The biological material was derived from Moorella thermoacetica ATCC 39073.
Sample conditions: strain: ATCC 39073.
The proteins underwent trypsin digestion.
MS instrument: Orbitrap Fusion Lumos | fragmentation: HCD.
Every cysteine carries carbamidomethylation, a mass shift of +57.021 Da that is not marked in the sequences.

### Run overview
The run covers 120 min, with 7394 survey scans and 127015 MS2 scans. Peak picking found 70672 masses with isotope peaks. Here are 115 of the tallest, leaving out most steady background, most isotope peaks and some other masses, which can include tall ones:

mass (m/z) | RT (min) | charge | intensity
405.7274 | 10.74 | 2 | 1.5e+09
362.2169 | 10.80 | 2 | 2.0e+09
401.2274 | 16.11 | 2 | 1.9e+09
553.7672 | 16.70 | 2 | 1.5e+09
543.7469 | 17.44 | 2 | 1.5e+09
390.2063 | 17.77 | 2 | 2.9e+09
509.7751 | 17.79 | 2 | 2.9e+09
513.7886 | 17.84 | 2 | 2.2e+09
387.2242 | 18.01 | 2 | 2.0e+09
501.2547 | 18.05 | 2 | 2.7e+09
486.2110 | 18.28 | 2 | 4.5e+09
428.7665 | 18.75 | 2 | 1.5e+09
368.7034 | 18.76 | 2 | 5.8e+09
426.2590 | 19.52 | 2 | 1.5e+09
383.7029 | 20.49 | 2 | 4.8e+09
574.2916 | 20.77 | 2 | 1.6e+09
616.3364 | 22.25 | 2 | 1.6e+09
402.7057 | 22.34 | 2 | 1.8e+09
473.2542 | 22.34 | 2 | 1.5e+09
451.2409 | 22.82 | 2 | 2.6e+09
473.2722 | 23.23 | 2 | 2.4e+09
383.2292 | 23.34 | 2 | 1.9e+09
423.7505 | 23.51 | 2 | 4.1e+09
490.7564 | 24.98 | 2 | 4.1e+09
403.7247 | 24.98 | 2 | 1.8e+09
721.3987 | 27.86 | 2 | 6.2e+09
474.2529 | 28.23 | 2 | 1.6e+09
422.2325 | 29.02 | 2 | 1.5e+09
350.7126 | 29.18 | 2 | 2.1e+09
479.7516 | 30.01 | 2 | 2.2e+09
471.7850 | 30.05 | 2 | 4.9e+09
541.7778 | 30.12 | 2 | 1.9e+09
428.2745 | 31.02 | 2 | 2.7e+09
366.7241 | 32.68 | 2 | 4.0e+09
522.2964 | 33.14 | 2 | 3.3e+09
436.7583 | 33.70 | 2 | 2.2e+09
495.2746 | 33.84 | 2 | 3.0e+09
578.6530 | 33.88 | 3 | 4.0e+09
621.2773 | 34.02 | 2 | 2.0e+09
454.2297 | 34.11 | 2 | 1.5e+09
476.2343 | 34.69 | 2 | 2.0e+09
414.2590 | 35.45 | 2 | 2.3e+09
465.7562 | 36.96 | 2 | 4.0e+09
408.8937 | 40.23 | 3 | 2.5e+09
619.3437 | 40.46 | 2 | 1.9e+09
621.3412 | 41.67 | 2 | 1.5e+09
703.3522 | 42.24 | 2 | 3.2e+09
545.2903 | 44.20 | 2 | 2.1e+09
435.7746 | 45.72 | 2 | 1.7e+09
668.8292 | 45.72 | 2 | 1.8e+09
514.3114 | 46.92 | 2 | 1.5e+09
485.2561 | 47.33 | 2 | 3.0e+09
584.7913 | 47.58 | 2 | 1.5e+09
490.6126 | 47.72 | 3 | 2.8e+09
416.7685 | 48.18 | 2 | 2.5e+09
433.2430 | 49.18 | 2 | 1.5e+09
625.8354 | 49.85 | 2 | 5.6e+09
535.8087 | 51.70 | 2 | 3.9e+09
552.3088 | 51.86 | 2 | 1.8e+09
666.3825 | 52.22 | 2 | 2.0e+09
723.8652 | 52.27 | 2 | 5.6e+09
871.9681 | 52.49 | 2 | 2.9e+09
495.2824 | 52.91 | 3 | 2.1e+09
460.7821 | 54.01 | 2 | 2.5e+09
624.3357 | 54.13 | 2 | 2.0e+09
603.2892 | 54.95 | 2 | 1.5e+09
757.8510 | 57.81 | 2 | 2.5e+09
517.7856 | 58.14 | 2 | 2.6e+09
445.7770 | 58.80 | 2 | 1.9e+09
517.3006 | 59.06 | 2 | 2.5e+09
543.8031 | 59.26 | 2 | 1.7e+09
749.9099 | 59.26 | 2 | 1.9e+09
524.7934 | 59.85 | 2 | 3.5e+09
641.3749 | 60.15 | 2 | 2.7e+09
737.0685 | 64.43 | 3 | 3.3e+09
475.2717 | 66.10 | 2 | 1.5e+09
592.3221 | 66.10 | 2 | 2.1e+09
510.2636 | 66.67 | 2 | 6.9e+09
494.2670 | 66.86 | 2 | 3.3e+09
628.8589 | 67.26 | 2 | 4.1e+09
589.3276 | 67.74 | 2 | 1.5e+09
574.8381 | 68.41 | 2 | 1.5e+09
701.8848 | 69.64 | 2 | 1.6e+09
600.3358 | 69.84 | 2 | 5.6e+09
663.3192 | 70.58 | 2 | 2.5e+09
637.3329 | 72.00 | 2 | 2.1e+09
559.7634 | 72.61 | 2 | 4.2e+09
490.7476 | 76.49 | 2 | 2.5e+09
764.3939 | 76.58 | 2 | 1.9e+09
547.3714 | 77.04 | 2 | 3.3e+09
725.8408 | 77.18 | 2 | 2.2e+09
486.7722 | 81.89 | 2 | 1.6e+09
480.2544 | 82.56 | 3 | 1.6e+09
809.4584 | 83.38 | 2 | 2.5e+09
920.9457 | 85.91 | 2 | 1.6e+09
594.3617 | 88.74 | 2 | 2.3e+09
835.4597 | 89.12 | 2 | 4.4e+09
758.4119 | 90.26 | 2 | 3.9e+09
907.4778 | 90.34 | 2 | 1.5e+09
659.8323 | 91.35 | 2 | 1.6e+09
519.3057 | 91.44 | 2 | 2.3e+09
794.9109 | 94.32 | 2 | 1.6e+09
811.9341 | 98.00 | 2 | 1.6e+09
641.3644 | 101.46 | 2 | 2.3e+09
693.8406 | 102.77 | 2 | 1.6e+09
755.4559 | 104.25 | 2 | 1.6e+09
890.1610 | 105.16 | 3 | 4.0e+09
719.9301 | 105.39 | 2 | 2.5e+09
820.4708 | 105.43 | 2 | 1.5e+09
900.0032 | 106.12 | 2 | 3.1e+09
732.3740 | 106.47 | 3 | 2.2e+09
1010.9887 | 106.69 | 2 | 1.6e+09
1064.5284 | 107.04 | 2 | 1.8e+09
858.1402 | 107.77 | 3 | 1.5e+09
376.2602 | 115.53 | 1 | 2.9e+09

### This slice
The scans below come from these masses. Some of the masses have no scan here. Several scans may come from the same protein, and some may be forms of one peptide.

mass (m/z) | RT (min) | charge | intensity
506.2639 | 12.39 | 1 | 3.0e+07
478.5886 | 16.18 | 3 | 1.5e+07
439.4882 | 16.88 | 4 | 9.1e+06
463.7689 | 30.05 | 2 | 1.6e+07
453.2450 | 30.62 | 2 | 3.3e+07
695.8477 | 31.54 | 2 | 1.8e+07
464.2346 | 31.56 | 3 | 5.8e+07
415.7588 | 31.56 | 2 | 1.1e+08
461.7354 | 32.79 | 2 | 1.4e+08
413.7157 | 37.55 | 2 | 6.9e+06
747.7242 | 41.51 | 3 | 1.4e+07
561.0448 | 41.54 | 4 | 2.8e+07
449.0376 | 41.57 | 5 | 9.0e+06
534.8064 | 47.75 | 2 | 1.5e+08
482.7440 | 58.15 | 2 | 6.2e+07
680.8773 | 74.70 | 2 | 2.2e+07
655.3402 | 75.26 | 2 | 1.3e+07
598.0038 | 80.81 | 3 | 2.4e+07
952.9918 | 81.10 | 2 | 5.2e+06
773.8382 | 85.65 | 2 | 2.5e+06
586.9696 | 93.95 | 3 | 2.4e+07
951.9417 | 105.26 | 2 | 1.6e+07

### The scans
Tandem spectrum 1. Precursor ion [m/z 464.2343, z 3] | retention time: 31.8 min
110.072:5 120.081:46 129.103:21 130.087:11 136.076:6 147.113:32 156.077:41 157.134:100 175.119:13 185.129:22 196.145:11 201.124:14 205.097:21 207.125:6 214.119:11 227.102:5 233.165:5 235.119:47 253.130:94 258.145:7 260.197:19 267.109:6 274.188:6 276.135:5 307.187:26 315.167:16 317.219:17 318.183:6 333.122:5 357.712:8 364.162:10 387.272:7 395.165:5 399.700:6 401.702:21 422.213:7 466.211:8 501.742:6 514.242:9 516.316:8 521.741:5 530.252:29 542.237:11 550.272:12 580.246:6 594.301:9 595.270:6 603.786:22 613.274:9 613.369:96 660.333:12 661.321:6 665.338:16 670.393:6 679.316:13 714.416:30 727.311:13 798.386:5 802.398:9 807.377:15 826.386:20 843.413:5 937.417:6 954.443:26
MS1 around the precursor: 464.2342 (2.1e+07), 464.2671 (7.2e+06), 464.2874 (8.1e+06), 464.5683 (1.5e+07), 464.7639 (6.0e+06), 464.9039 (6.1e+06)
Shortlist:
  ALFGAEHANVQPH (near certain, 99%)
Peak identities:
110.072,imm(H)
120.081,imm(F)
156.077,y1
157.134,a2
185.129,b2
205.097,internal FG
214.119,internal NV
235.119,y2-H2O
253.130,y2
267.109,internal EH
276.135,internal FGA
318.183,internal LFG
364.162,y3-NH3
395.165,internal GAEH
401.702,y7 2+
422.213,internal HANV
501.742,y9 2+
521.741,y10-NH3 2+
530.252,y10 2+
594.301,y5
595.270,y11-NH3 2+
603.786,y11 2+
660.333,y12 2+
665.338,y6
802.398,y7

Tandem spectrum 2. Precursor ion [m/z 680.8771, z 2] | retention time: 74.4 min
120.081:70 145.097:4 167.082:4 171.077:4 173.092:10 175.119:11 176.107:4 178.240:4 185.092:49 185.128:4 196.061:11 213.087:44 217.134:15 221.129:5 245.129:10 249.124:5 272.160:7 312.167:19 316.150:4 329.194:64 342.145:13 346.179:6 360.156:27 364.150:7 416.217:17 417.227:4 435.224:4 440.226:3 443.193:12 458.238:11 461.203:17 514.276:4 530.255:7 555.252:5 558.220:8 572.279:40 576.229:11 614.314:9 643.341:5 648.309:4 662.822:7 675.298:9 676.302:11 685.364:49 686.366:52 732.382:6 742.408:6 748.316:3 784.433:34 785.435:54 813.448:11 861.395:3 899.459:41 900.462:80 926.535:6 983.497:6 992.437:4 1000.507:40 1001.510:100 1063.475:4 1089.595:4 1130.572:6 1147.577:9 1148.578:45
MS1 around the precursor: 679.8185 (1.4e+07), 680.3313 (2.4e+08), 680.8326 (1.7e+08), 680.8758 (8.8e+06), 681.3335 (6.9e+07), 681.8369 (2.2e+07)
Shortlist:
  TAVYLAVLNPGDK (very likely, 90%)
Peak identities:
145.097,a2
173.092,b2
272.160,b3
416.217,y4
435.224,b4
530.255,y5
643.341,y6
742.408,y7
813.448,y8
926.535,y9
1089.595,y10

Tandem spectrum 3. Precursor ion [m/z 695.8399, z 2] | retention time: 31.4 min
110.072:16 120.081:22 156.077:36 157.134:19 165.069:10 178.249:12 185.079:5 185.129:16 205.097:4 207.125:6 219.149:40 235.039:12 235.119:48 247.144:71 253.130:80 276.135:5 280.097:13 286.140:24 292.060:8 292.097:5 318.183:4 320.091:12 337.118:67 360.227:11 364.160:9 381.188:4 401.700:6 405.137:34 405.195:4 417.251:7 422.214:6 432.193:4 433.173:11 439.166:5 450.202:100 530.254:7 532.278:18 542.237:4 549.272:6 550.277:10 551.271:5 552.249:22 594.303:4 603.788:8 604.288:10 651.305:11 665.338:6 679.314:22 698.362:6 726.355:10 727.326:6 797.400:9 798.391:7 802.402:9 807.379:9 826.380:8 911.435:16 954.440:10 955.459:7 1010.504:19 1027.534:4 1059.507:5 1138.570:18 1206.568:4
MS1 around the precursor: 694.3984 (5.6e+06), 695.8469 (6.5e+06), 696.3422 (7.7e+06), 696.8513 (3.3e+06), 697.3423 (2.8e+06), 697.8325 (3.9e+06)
Same neutral mass as scan 1, in a different charge state and at about the same time. Recurring here: that scan's y1, y2, y5, y6, y7, y7 2+, y10 2+ and y11 2+.
Shortlist:
  ALFGAEHANVQPH (very likely, 90%)
Peak identities:
110.072,imm(H)
120.081,imm(F)
156.077,y1
157.134,a2
185.129,b2
235.119,y2-H2O
253.130,y2
276.135,internal FGA
318.183,internal LFG
364.160,y3-NH3
381.188,y3
401.700,y7 2+
422.214,internal HANV
530.254,y10 2+
594.303,y5
603.788,y11 2+
604.288,y11 2+ isotope
665.338,y6
698.362,a7
726.355,b7
797.400,b8
802.402,y7
911.435,b9
1010.504,b10
1059.507,y10
1138.570,b11
1206.568,y11

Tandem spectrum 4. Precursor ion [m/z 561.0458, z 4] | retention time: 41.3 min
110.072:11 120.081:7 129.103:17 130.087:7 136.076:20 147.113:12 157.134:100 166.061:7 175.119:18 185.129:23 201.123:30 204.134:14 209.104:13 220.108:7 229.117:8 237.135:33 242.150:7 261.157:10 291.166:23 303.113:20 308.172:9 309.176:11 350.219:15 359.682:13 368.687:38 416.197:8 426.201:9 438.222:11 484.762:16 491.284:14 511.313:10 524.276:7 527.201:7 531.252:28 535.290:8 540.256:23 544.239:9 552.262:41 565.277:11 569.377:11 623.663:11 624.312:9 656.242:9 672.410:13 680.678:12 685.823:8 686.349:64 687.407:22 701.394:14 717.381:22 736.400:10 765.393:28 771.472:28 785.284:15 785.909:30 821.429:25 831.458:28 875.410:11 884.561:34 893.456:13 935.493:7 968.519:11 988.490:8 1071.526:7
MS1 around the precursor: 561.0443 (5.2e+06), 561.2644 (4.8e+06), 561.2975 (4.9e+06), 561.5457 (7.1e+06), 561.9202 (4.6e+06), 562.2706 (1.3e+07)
Shortlist:
  ALGMNLAHGGHLTHGSPVSLSGK (near certain, 99%)
Peak identities:
110.072,imm(H)
129.103,y1-H2O
130.087,y1-NH3
147.113,y1
157.134,a2
185.129,b2
201.123,internal SL
204.134,y2
209.104,internal AH
242.150,b3
291.166,y3
303.113,internal GMN
308.172,internal GHL
416.197,internal LGMN
484.762,y10 2+
491.284,y5
524.276,y16 3+
535.290,y11 2+
623.663,y19 3+
686.349,y21 3+
687.407,y7
717.381,y15 2+
785.909,y16 2+
821.429,y17 2+
831.458,y9
968.519,y10

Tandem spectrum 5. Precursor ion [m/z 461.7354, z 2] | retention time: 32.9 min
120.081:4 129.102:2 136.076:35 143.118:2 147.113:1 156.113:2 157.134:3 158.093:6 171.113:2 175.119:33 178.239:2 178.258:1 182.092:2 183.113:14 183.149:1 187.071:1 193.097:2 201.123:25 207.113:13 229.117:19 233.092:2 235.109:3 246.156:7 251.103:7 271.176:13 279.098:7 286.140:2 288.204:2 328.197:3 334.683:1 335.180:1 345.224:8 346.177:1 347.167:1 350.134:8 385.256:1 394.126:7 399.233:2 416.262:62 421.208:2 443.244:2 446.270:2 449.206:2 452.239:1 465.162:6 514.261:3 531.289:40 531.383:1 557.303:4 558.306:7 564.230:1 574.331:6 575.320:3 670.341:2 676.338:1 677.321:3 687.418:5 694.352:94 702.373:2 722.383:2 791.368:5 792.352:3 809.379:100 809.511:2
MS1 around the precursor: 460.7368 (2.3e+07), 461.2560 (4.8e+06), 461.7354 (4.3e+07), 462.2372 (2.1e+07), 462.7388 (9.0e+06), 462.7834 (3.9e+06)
Shortlist:
  IDYDAVAR (near certain, 99%)
Peak identities:
136.076,imm(Y)
143.118,internal AV-CO
158.093,y1-NH3
171.113,internal AV
175.119,y1
187.071,internal DA
201.123,a2
229.117,b2
246.156,y2
251.103,internal DY-CO
279.098,internal DY
286.140,internal DAV
328.197,y3-NH3
345.224,y3
350.134,internal YDA
394.126,internal DYD
399.233,y4-NH3
416.262,y4
449.206,internal YDAV
465.162,internal DYDA
514.261,y5-NH3
531.289,y5
676.338,y6-H2O
677.321,b6
694.352,y6
791.368,y7-H2O
792.352,y7-NH3
809.379,y7

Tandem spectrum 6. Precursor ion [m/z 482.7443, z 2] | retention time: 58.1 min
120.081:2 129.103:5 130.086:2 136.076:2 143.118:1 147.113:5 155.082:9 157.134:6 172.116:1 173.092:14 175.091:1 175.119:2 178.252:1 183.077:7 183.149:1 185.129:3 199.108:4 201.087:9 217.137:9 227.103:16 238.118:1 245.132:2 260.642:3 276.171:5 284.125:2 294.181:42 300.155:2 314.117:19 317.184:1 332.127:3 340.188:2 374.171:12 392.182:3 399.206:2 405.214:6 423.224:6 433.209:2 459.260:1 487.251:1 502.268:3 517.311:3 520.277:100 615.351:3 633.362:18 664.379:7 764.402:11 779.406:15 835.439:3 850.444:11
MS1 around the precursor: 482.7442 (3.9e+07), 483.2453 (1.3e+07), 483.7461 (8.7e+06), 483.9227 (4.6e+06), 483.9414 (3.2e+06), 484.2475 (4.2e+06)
Shortlist:
  EAMLPEFK (near certain, 99%)
Peak identities:
120.081,imm(F)
129.103,y1-H2O
130.086,y1-NH3
147.113,y1
173.092,a2
183.077,b2-H2O
199.108,internal PE-CO
201.087,b2
217.137,internal ML-CO
227.103,internal PE
245.132,internal ML
260.642,y4 2+
276.171,y2-H2O
294.181,y2
314.117,b3-H2O
317.184,y5 2+
332.127,b3
340.188,internal LPE
374.171,internal PEF
405.214,y3-H2O
423.224,y3
502.268,y4-H2O
520.277,y4
615.351,y5-H2O
633.362,y5
764.402,y6
835.439,y7

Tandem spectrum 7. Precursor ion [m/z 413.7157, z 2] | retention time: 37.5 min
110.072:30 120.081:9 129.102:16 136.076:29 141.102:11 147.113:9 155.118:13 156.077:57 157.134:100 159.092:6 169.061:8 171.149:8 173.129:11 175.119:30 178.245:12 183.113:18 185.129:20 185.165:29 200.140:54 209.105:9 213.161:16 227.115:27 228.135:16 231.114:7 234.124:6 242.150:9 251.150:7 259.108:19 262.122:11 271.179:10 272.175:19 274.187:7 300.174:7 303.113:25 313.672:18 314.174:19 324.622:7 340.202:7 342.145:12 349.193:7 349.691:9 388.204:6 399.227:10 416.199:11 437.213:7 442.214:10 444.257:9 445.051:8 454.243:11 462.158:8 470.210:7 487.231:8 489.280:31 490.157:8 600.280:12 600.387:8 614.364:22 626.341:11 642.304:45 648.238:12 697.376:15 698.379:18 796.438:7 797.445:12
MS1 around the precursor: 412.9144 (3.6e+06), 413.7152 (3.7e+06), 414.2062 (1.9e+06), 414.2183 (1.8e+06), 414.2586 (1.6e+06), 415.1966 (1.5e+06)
Shortlist:
  ALGMNLAH (near certain, 99%)
Peak identities:
110.072,imm(H)
156.077,y1
157.134,a2
185.129,b2
209.105,y2-H2O
227.115,y2
242.150,b3
303.113,internal GMN
340.202,y3
416.199,internal LGMN
437.213,y4-NH3
454.243,y4
470.210,b5-NH3
487.231,b5
642.304,y6

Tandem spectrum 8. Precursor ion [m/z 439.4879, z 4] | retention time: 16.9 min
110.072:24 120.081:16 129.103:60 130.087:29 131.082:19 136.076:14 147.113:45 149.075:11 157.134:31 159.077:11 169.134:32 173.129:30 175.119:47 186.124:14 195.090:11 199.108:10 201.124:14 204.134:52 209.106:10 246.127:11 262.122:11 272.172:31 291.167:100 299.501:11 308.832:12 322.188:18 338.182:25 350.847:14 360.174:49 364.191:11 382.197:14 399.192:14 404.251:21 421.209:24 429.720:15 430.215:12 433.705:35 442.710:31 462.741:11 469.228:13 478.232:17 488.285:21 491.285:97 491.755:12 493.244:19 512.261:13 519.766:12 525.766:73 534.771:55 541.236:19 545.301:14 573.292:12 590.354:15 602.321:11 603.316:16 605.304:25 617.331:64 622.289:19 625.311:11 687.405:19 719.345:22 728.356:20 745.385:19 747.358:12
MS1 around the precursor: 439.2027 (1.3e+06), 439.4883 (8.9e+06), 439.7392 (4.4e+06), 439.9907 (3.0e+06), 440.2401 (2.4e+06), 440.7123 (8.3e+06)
Relative to scan 4, the neutral mass is about 486.23 Da lighter. Recurring here: scan 4's y1, y2, y3, y5 and y7.
Shortlist:
  LAHGGHLTHGSPVSLSGK (near certain, 99%)
Peak identities:
110.072,imm(H)
129.103,y1-H2O
130.087,y1-NH3
147.113,y1
157.134,a2
186.124,y2-H2O
204.134,y2
291.167,y3
308.832,b9 3+
322.188,b3
404.251,y4
462.741,b9 2+
491.285,y5
525.766,b11-H2O 2+
534.771,b11 2+
573.292,b6
590.354,y6
687.405,y7

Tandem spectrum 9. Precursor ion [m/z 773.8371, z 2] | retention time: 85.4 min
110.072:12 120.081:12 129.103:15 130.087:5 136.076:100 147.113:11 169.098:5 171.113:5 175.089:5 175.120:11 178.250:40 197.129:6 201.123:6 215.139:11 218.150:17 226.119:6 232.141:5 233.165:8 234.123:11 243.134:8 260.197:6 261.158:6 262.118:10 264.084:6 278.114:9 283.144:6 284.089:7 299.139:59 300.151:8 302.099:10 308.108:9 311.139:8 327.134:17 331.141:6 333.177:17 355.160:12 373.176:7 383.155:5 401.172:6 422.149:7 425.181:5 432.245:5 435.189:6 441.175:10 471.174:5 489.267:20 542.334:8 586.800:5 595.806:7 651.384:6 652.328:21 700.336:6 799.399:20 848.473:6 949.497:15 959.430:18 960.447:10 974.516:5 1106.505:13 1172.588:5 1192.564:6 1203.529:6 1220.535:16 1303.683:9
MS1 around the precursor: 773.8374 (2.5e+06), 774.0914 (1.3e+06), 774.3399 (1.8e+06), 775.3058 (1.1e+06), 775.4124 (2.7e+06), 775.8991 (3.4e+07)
Shortlist:
  YYNFCFYGVDAK (near certain, 99%)
Peak identities:
120.081,imm(F)
129.103,y1-H2O
130.087,y1-NH3
136.076,imm(Y)
147.113,y1
201.123,y2-NH3
218.150,y2
234.123,internal NF-CO
262.118,internal NF
278.114,internal YN
283.144,internal FY-CO
299.139,a2
308.108,internal FC
311.139,internal FY
327.134,b2
333.177,y3
422.149,internal NFC
425.181,internal YNF
432.245,y4
435.189,internal YGVD
441.175,b3
489.267,y5
652.328,y6
799.399,y7
959.430,y8
1106.505,y9
1220.535,y10

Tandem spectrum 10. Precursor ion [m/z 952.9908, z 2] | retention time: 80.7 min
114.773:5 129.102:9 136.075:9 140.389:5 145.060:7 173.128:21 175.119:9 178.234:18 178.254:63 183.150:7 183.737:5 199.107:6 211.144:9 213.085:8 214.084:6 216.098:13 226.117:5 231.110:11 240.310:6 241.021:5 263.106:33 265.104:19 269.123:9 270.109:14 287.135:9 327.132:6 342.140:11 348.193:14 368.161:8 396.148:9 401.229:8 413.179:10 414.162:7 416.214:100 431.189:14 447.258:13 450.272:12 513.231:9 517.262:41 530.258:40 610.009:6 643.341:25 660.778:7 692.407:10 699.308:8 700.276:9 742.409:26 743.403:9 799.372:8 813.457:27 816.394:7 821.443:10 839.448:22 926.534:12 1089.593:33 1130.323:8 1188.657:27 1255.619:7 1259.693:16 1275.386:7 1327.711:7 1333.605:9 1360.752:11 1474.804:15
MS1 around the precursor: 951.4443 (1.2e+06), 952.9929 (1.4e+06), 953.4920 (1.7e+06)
Compared with scan 2, the neutral mass is about 544.23 Da heavier. Shared peaks include that scan's y4, y5, y6, y7, y8, y9 and y10. Shifted by that mass: scan 2's b3 to 816.394 (b9 here).
Shortlist:
  SGSQANTAVYLAVLNPGDK (near certain, 99%)
Peak identities:
129.102,y1-H2O
136.075,imm(Y)
145.060,b2
214.084,b3-H2O
216.098,internal SQ
269.123,internal NPG
270.109,internal PGD
287.135,internal SQA
342.140,b4-H2O
348.193,internal YLA
413.179,b5-H2O
414.162,b5-NH3
416.214,y4
431.189,b5
447.258,internal AVYL
513.231,y5-NH3
530.258,y5
643.341,y6
699.308,b8-H2O
742.409,y7
799.372,b9-NH3
813.457,y8
816.394,b9
926.534,y9
1089.593,y10
1188.657,y11
1259.693,y12
1360.752,y13
1474.804,y14

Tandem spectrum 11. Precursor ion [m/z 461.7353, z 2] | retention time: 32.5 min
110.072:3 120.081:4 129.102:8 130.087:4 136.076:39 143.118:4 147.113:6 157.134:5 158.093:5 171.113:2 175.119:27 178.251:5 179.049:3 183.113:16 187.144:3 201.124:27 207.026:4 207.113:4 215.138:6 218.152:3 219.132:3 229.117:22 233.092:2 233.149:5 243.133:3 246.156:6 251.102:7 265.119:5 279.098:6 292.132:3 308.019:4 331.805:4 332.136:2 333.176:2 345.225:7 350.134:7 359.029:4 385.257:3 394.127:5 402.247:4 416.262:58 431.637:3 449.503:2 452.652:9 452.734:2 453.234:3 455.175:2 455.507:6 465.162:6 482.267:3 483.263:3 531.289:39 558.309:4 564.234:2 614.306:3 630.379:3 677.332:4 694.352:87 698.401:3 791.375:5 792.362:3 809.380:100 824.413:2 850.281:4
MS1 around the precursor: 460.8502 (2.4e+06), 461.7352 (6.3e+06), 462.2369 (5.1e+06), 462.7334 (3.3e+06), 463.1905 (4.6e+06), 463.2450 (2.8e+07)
Same precursor as scan 5 and at about the same time. Shared peaks include scan 5's b2, y1, y2, y3, y4, y5, y6 and y7.
Shortlist:
  IDYDAVAR (near certain, 99%)
Peak identities:
136.076,imm(Y)
143.118,internal AV-CO
158.093,y1-NH3
171.113,internal AV
175.119,y1
201.124,a2
229.117,b2
246.156,y2
251.102,internal DY-CO
279.098,internal DY
345.225,y3
350.134,internal YDA
394.127,internal DYD
416.262,y4
452.734,p-H2O 2+
465.162,internal DYDA
531.289,y5
677.332,y6-NH3
694.352,y6
791.375,y7-H2O
809.380,y7

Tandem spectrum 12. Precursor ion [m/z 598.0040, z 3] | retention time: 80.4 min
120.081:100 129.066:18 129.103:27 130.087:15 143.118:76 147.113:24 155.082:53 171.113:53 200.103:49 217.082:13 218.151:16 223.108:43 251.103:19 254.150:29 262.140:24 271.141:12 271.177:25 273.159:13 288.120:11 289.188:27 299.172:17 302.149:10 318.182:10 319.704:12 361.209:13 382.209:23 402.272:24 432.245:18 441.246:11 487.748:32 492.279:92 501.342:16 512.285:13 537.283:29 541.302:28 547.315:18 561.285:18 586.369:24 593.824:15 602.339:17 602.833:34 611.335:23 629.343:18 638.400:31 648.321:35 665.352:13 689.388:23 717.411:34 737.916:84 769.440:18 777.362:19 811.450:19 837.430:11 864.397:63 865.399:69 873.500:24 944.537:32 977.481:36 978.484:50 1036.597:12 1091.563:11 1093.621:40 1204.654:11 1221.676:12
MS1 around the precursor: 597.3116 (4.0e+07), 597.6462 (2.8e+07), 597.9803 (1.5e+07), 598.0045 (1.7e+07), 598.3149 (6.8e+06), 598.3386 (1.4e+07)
Shortlist:
  AVFPGVQGGPLMHVIAAK (near certain, 99%)
Peak identities:
120.081,imm(F)
129.103,y1-H2O
130.087,y1-NH3
143.118,a2
147.113,y1
171.113,b2
218.151,y2
254.150,internal PGV
271.177,y3-H2O
289.188,y3
302.149,internal FPG
318.182,b3
319.704,y6 2+
382.209,internal PGVQ
402.272,y4
492.279,y15 3+
501.342,y5
541.302,y16 3+
547.315,y11 2+
602.833,y12-NH3 2+
638.400,y6
689.388,y14 2+
737.916,y15 2+
769.440,y7
811.450,y16 2+
1036.597,y10
1093.621,y11
1204.654,y12-NH3
1221.676,y12

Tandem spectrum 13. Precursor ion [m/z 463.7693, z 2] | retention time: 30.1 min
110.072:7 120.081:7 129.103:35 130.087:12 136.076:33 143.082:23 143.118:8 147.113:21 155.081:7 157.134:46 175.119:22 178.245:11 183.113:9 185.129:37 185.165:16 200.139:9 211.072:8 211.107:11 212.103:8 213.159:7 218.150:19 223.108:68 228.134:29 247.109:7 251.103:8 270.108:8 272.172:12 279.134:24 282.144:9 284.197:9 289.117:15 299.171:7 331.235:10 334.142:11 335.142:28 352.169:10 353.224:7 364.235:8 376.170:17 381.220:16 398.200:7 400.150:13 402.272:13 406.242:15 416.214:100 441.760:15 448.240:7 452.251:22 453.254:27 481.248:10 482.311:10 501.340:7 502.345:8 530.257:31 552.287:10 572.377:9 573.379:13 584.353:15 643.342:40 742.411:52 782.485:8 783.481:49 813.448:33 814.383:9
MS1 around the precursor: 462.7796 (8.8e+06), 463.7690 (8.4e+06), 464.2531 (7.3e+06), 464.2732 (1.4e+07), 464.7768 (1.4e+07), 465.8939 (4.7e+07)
Relative to scan 2, the neutral mass is about 434.22 Da lighter. The peaks in common include that scan's y4, y5, y6, y7 and y8.
Shortlist:
  LAVLNPGDK (near certain, 99%)
Peak identities:
129.103,y1-H2O
130.087,y1-NH3
147.113,y1
157.134,a2
185.129,b2
270.108,internal PGD
284.197,b3
398.200,y4-H2O
416.214,y4
530.257,y5
643.342,y6
742.411,y7
813.448,y8

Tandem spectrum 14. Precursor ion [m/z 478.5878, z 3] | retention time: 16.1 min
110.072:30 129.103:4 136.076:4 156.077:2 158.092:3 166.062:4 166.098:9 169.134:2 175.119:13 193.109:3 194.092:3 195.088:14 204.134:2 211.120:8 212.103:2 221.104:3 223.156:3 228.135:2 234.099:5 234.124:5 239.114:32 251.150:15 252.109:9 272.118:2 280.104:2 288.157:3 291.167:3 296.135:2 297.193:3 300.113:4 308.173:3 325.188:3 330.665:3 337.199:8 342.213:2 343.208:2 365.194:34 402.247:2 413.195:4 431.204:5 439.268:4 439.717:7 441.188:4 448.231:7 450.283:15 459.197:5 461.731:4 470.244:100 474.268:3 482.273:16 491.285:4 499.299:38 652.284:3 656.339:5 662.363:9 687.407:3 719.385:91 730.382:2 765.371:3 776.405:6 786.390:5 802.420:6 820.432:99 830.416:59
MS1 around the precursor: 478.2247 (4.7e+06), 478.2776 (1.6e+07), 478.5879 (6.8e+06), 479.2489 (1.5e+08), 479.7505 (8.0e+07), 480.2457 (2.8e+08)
Compared with scan 8, this peptide measures about 321.18 Da lighter. The peaks in common include that scan's y2, y3, y5 and y7. Moved by the same mass: scan 8's b6 to 252.109 (b3 here).
Shortlist:
  GGHLTHGSPVSLSGK (likely, 80%)
Peak identities:
110.072,imm(H)
129.103,y1-H2O
204.134,y2
234.099,b3-H2O
252.109,b3
291.167,y3
330.665,b7 2+
337.199,a4
365.194,b4
448.231,b5-H2O
491.285,y5
687.407,y7

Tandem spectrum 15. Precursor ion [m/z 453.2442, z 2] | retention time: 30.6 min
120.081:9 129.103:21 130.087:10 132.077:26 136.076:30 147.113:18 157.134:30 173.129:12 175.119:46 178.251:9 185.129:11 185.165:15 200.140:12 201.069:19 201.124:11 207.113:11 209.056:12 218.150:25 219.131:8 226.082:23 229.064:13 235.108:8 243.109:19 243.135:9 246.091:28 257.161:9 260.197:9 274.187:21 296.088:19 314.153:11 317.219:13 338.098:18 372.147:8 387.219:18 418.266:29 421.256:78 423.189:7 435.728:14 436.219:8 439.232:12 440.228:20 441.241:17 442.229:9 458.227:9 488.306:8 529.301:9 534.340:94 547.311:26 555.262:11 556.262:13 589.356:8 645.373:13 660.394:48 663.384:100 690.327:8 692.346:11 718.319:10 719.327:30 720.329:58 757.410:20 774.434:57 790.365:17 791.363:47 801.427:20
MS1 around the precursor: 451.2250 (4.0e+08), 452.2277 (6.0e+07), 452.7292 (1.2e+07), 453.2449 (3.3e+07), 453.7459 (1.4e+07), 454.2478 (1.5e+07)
Shortlist:
  MNLETVAK (near certain, 99%)
Peak identities:
129.103,y1-H2O
130.087,y1-NH3
147.113,y1
200.140,y2-H2O
201.124,y2-NH3
218.150,y2
229.064,b2-NH3
246.091,b2
317.219,y3
418.266,y4
458.227,internal NLET
529.301,y5-H2O
547.311,y5
660.394,y6
757.410,y7-NH3
774.434,y7

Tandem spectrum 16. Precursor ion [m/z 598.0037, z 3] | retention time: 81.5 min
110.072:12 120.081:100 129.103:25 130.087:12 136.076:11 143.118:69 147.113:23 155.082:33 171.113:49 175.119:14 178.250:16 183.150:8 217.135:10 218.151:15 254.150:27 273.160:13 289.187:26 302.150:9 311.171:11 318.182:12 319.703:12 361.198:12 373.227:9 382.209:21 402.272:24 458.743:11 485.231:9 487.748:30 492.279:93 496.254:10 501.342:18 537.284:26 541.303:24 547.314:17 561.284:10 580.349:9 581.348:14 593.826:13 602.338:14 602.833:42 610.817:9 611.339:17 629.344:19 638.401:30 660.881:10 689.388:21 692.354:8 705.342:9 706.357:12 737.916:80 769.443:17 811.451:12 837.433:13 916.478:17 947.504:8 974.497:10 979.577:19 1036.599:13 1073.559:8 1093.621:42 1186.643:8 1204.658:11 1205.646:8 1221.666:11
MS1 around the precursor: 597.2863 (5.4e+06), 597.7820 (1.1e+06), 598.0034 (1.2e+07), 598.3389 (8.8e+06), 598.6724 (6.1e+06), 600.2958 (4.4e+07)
Same precursor as scan 12. The peaks in common include that scan's y10, y11, y11 2+, y14 2+, y15 2+, y15 3+, y16 2+ and y16 3+.
Shortlist:
  AVFPGVQGGPLMHVIAAK (near certain, 99%)
Peak identities:
110.072,imm(H)
120.081,imm(F)
129.103,y1-H2O
130.087,y1-NH3
143.118,a2
147.113,y1
155.082,internal PG
171.113,b2
218.151,y2
254.150,internal PGV
289.187,y3
302.150,internal FPG
318.182,b3
319.703,y6 2+
382.209,internal PGVQ
402.272,y4
492.279,y15 3+
496.254,internal PGVQGG
501.342,y5
541.303,y16 3+
547.314,y11 2+
602.833,y12-NH3 2+
611.339,y12 2+
638.401,y6
660.881,y13 2+
689.388,y14 2+
737.916,y15 2+
769.443,y7
811.451,y16 2+
979.577,y9
1036.599,y10
1093.621,y11
1204.658,y12-NH3

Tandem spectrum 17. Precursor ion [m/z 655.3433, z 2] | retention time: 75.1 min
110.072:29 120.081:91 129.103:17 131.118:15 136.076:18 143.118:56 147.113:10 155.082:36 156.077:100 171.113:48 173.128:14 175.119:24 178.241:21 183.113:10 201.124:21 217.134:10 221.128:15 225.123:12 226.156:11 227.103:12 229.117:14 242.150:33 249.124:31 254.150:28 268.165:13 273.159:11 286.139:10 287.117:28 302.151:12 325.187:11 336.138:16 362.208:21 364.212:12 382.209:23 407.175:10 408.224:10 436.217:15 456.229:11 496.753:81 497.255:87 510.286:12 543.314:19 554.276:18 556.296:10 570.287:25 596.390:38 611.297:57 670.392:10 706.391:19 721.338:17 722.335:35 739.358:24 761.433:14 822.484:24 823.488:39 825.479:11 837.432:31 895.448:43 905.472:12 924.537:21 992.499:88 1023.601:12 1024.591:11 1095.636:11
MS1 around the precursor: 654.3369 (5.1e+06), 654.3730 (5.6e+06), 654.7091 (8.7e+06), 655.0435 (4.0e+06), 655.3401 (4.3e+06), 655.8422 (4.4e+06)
Against scan 16, the neutral mass is about 482.32 Da lighter. The peaks in common include that scan's b2. Moved by the same mass, divided by the ion's charge: that scan's y9 to 497.255 (y4 here), y10 to 554.276 (y5 here), y11 to 611.297 (y6 here), y15 2+ to 496.753 (y10 2+ here), y16 2+ to 570.287 (y11 2+ here).
Shortlist:
  AVFPGVQGGPLMH (near certain, 99%)
Peak identities:
110.072,imm(H)
120.081,imm(F)
143.118,a2
155.082,internal PG
156.077,y1
171.113,b2
254.150,internal PGV
268.165,internal GPL
287.117,y2
302.151,internal FPG
325.187,internal GGPL
382.209,internal PGVQ
496.753,y10 2+
497.255,y4
554.276,y5
570.287,y11 2+
611.297,y6
722.335,y7-NH3
739.358,y7
895.448,y9
992.499,y10

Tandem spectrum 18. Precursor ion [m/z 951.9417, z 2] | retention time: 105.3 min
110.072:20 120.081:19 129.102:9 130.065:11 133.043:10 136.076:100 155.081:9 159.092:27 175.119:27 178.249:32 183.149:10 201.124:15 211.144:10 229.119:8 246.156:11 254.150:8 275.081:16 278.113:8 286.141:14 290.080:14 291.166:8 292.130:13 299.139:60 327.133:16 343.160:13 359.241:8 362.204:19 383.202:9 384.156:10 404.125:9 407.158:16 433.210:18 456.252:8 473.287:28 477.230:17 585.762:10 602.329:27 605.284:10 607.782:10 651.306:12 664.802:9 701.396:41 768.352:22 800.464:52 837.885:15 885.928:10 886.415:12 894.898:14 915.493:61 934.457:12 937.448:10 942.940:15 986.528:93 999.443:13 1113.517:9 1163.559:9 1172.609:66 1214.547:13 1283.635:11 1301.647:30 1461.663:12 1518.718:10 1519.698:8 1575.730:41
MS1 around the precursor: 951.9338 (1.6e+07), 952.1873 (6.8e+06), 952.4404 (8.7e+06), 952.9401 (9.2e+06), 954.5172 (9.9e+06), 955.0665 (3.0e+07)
Shortlist:
  YYGGCEWADVVENLAR picked at isotope +1 (very likely, 90%)
Peak identities:
133.043,imm(C(cam))
136.076,imm(Y)
159.092,imm(W)
175.119,y1
201.124,internal VE-CO
229.119,internal VE
246.156,y2
275.081,internal GGC
278.113,internal YGG
286.141,internal ADV
290.080,internal CE
299.139,a2
327.133,b2
343.160,internal VEN
359.241,y3
384.156,b3
404.125,internal GGCE
456.252,y4-NH3
473.287,y4
602.329,y5
701.396,y6
800.464,y7
915.493,y8
986.528,y9
1172.609,y10
1283.635,y11-H2O
1301.647,y11
1518.718,y13
1575.730,y14

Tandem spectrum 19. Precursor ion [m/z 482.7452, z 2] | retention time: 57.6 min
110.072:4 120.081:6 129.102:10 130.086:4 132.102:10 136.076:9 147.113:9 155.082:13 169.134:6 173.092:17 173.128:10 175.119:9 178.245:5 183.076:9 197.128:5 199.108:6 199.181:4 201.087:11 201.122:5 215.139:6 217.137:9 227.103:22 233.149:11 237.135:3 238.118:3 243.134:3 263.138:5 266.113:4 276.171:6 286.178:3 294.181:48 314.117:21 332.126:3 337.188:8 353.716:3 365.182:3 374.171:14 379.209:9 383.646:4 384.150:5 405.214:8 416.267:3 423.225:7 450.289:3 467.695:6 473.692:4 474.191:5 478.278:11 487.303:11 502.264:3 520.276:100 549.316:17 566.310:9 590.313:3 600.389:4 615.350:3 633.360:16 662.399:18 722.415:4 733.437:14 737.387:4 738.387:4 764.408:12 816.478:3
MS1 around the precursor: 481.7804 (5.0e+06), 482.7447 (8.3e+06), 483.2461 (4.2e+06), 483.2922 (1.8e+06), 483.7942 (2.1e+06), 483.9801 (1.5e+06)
The same precursor as scan 6 and at about the same time. The peaks in common include that scan's b2, b3, y1, y2, y3, y4, y5 and y6.
Shortlist:
  EAMLPEFK (near certain, 99%)
Peak identities:
120.081,imm(F)
129.102,y1-H2O
130.086,y1-NH3
147.113,y1
173.092,a2
183.076,b2-H2O
199.108,internal PE-CO
201.087,b2
227.103,internal PE
276.171,y2-H2O
294.181,y2
314.117,b3-H2O
332.126,b3
374.171,internal PEF
405.214,y3-H2O
423.225,y3
502.264,y4-H2O
520.276,y4
615.350,y5-H2O
633.360,y5
764.408,y6

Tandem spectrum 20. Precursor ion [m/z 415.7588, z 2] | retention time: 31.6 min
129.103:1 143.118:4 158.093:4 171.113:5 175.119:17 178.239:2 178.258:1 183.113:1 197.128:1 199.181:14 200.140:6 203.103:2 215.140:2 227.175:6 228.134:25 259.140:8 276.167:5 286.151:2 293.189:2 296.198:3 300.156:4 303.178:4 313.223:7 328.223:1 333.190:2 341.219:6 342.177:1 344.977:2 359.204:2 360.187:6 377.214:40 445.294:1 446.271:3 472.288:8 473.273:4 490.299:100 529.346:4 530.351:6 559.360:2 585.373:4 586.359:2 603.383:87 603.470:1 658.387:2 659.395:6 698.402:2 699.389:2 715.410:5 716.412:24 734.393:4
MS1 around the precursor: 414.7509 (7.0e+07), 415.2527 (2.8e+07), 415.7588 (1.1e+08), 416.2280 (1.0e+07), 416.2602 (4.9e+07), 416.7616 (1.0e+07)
Shortlist:
  GGIILTTR (near certain, 99%)
Peak identities:
143.118,internal GI-CO
158.093,y1-NH3
171.113,internal GI
175.119,y1
197.128,internal LT-H2O
199.181,internal II-CO
200.140,a3
203.103,internal TT
215.140,internal LT
227.175,internal II
228.134,b3
259.140,y2-NH3
276.167,y2
293.189,y5-H2O 2+
313.223,a4
328.223,internal ILT
341.219,b4
359.204,y3-H2O
360.187,y3-NH3
377.214,y3
472.288,y4-H2O
473.273,y4-NH3
490.299,y4
585.373,y5-H2O
586.359,y5-NH3
603.383,y5

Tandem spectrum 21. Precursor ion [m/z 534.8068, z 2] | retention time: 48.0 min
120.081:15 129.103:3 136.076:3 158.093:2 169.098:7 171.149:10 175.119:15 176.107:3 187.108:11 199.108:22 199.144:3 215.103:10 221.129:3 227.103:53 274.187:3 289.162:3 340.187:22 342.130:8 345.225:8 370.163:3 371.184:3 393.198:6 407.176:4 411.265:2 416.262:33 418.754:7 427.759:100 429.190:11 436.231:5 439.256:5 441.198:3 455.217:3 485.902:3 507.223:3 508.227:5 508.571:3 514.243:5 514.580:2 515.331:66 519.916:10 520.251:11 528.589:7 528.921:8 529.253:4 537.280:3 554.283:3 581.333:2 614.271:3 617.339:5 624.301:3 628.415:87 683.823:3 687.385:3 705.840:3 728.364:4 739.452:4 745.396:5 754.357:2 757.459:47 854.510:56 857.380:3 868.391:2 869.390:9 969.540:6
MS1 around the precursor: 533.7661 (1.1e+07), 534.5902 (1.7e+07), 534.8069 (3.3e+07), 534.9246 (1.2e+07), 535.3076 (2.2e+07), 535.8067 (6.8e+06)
Shortlist:
  VDPEIVAAVR (near certain, 99%)
Peak identities:
158.093,y1-NH3
175.119,y1
187.108,a2
199.108,internal PE-CO
215.103,b2
227.103,internal PE
274.187,y2
340.187,internal PEI
342.130,internal DPE
345.225,y3
416.262,y4
418.754,y8-H2O 2+
427.759,y8 2+
439.256,internal PEIV
441.198,b4
455.217,internal DPEI
515.331,y5
554.283,b5
581.333,internal PEIVAA
628.415,y6
739.452,y7-H2O
757.459,y7
854.510,y8
969.540,y9

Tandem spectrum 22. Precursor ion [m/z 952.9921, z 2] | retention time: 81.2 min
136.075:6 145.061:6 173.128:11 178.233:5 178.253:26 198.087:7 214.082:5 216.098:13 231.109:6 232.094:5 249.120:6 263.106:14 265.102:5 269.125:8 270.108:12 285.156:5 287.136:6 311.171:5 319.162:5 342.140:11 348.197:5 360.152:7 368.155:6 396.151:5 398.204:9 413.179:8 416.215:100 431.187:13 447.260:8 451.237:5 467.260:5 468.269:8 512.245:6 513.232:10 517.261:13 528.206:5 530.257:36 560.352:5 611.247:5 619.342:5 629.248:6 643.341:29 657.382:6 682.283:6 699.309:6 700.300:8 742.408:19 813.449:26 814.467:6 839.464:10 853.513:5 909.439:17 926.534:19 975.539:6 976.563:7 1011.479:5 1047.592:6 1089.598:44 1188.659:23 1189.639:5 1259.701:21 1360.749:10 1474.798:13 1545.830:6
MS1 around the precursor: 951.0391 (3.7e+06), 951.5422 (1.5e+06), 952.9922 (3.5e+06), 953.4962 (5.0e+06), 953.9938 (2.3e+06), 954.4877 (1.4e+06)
Same precursor as scan 10. Shared peaks include scan 10's y7, y8, y9, y10, y11, y12, y13 and y14.
Shortlist:
  SGSQANTAVYLAVLNPGDK (near certain, 99%)
Peak identities:
136.075,imm(Y)
145.061,b2
198.087,internal SQ-H2O
214.082,b3-H2O
216.098,internal SQ
232.094,b3
269.125,internal NPG
270.108,internal PGD
287.136,internal SQA
319.162,y3
342.140,b4-H2O
360.152,b4
398.204,y4-H2O
413.179,b5-H2O
416.215,y4
431.187,b5
447.260,internal AVYL
512.245,y5-H2O
513.232,y5-NH3
528.206,b6-NH3
530.257,y5
629.248,b7-NH3
643.341,y6
699.309,b8-H2O
742.408,y7
813.449,y8
926.534,y9
1089.598,y10
1188.659,y11
1259.701,y12
1360.749,y13
1474.798,y14
1545.830,y15

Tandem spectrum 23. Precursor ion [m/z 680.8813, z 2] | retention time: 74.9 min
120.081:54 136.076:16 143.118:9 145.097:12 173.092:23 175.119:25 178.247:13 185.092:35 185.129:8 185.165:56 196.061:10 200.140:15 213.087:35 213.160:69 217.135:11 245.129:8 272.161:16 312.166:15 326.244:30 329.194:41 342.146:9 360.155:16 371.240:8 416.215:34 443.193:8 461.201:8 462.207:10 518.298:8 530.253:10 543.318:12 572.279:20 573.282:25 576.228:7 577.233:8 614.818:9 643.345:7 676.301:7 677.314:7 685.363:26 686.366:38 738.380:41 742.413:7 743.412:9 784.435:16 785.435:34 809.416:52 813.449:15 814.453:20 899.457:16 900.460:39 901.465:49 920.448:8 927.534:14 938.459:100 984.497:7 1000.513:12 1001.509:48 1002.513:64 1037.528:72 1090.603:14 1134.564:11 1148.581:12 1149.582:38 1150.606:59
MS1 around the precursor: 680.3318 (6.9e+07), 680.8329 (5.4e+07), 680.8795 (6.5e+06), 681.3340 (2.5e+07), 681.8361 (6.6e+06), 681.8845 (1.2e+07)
Same precursor as scan 2. Recurring here: scan 2's b2, b3, y4, y6, y7 and y8.
Shortlist:
  TAVYLAVLNPGDK (very likely, 85%)
Peak identities:
136.076,imm(Y)
145.097,a2
173.092,b2
272.161,b3
416.215,y4
643.345,y6
742.413,y7
813.449,y8
927.534,b9-H2O

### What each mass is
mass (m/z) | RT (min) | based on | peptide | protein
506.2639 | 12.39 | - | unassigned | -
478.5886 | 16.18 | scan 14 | GGHLTHGSPVSLSGK (uncertain) | glyA, if the peptide is right
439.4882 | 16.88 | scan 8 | LAHGGHLTHGSPVSLSGK | glyA
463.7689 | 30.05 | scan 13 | LAVLNPGDK | glyA
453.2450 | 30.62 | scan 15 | MNLETVAK | glyA
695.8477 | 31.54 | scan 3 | ALFGAEHANVQPH | glyA
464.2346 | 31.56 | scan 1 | ALFGAEHANVQPH | glyA
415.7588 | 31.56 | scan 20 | GGIILTTR | glyA
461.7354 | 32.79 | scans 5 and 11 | IDYDAVAR | glyA
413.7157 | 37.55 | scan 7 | ALGMNLAH | glyA
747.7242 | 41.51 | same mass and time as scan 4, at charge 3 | ALGMNLAHGGHLTHGSPVSLSGK | glyA
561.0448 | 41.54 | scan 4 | ALGMNLAHGGHLTHGSPVSLSGK | glyA
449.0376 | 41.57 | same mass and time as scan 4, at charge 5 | ALGMNLAHGGHLTHGSPVSLSGK | glyA
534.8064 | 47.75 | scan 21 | VDPEIVAAVR | glyA
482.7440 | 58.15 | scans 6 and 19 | EAMLPEFK | glyA
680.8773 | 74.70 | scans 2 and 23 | TAVYLAVLNPGDK | glyA
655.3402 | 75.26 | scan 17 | AVFPGVQGGPLMH | glyA
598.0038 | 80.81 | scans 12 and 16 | AVFPGVQGGPLMHVIAAK | glyA
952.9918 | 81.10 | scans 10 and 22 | SGSQANTAVYLAVLNPGDK | glyA
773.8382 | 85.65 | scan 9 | YYNFCFYGVDAK | glyA
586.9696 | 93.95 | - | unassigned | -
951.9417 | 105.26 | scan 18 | YYGGCEWADVVENLAR picked at isotope +1 | glyA

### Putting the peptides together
- Scans 1, 2, 3, 4, 5, 6, 7, 8, 9, 10, 11, 12, 13, 15, 16, 17, 18, 19, 20, 21, 22 and 23: 16 peptides of Serine hydroxymethyltransferase (glyA, Q2RFW7). These scans cover residues 1-18, 62-77, 82-148, 152-159, 235-242, 251-268 and 274-281 of its 416 residues. Scan 14 may belong here too.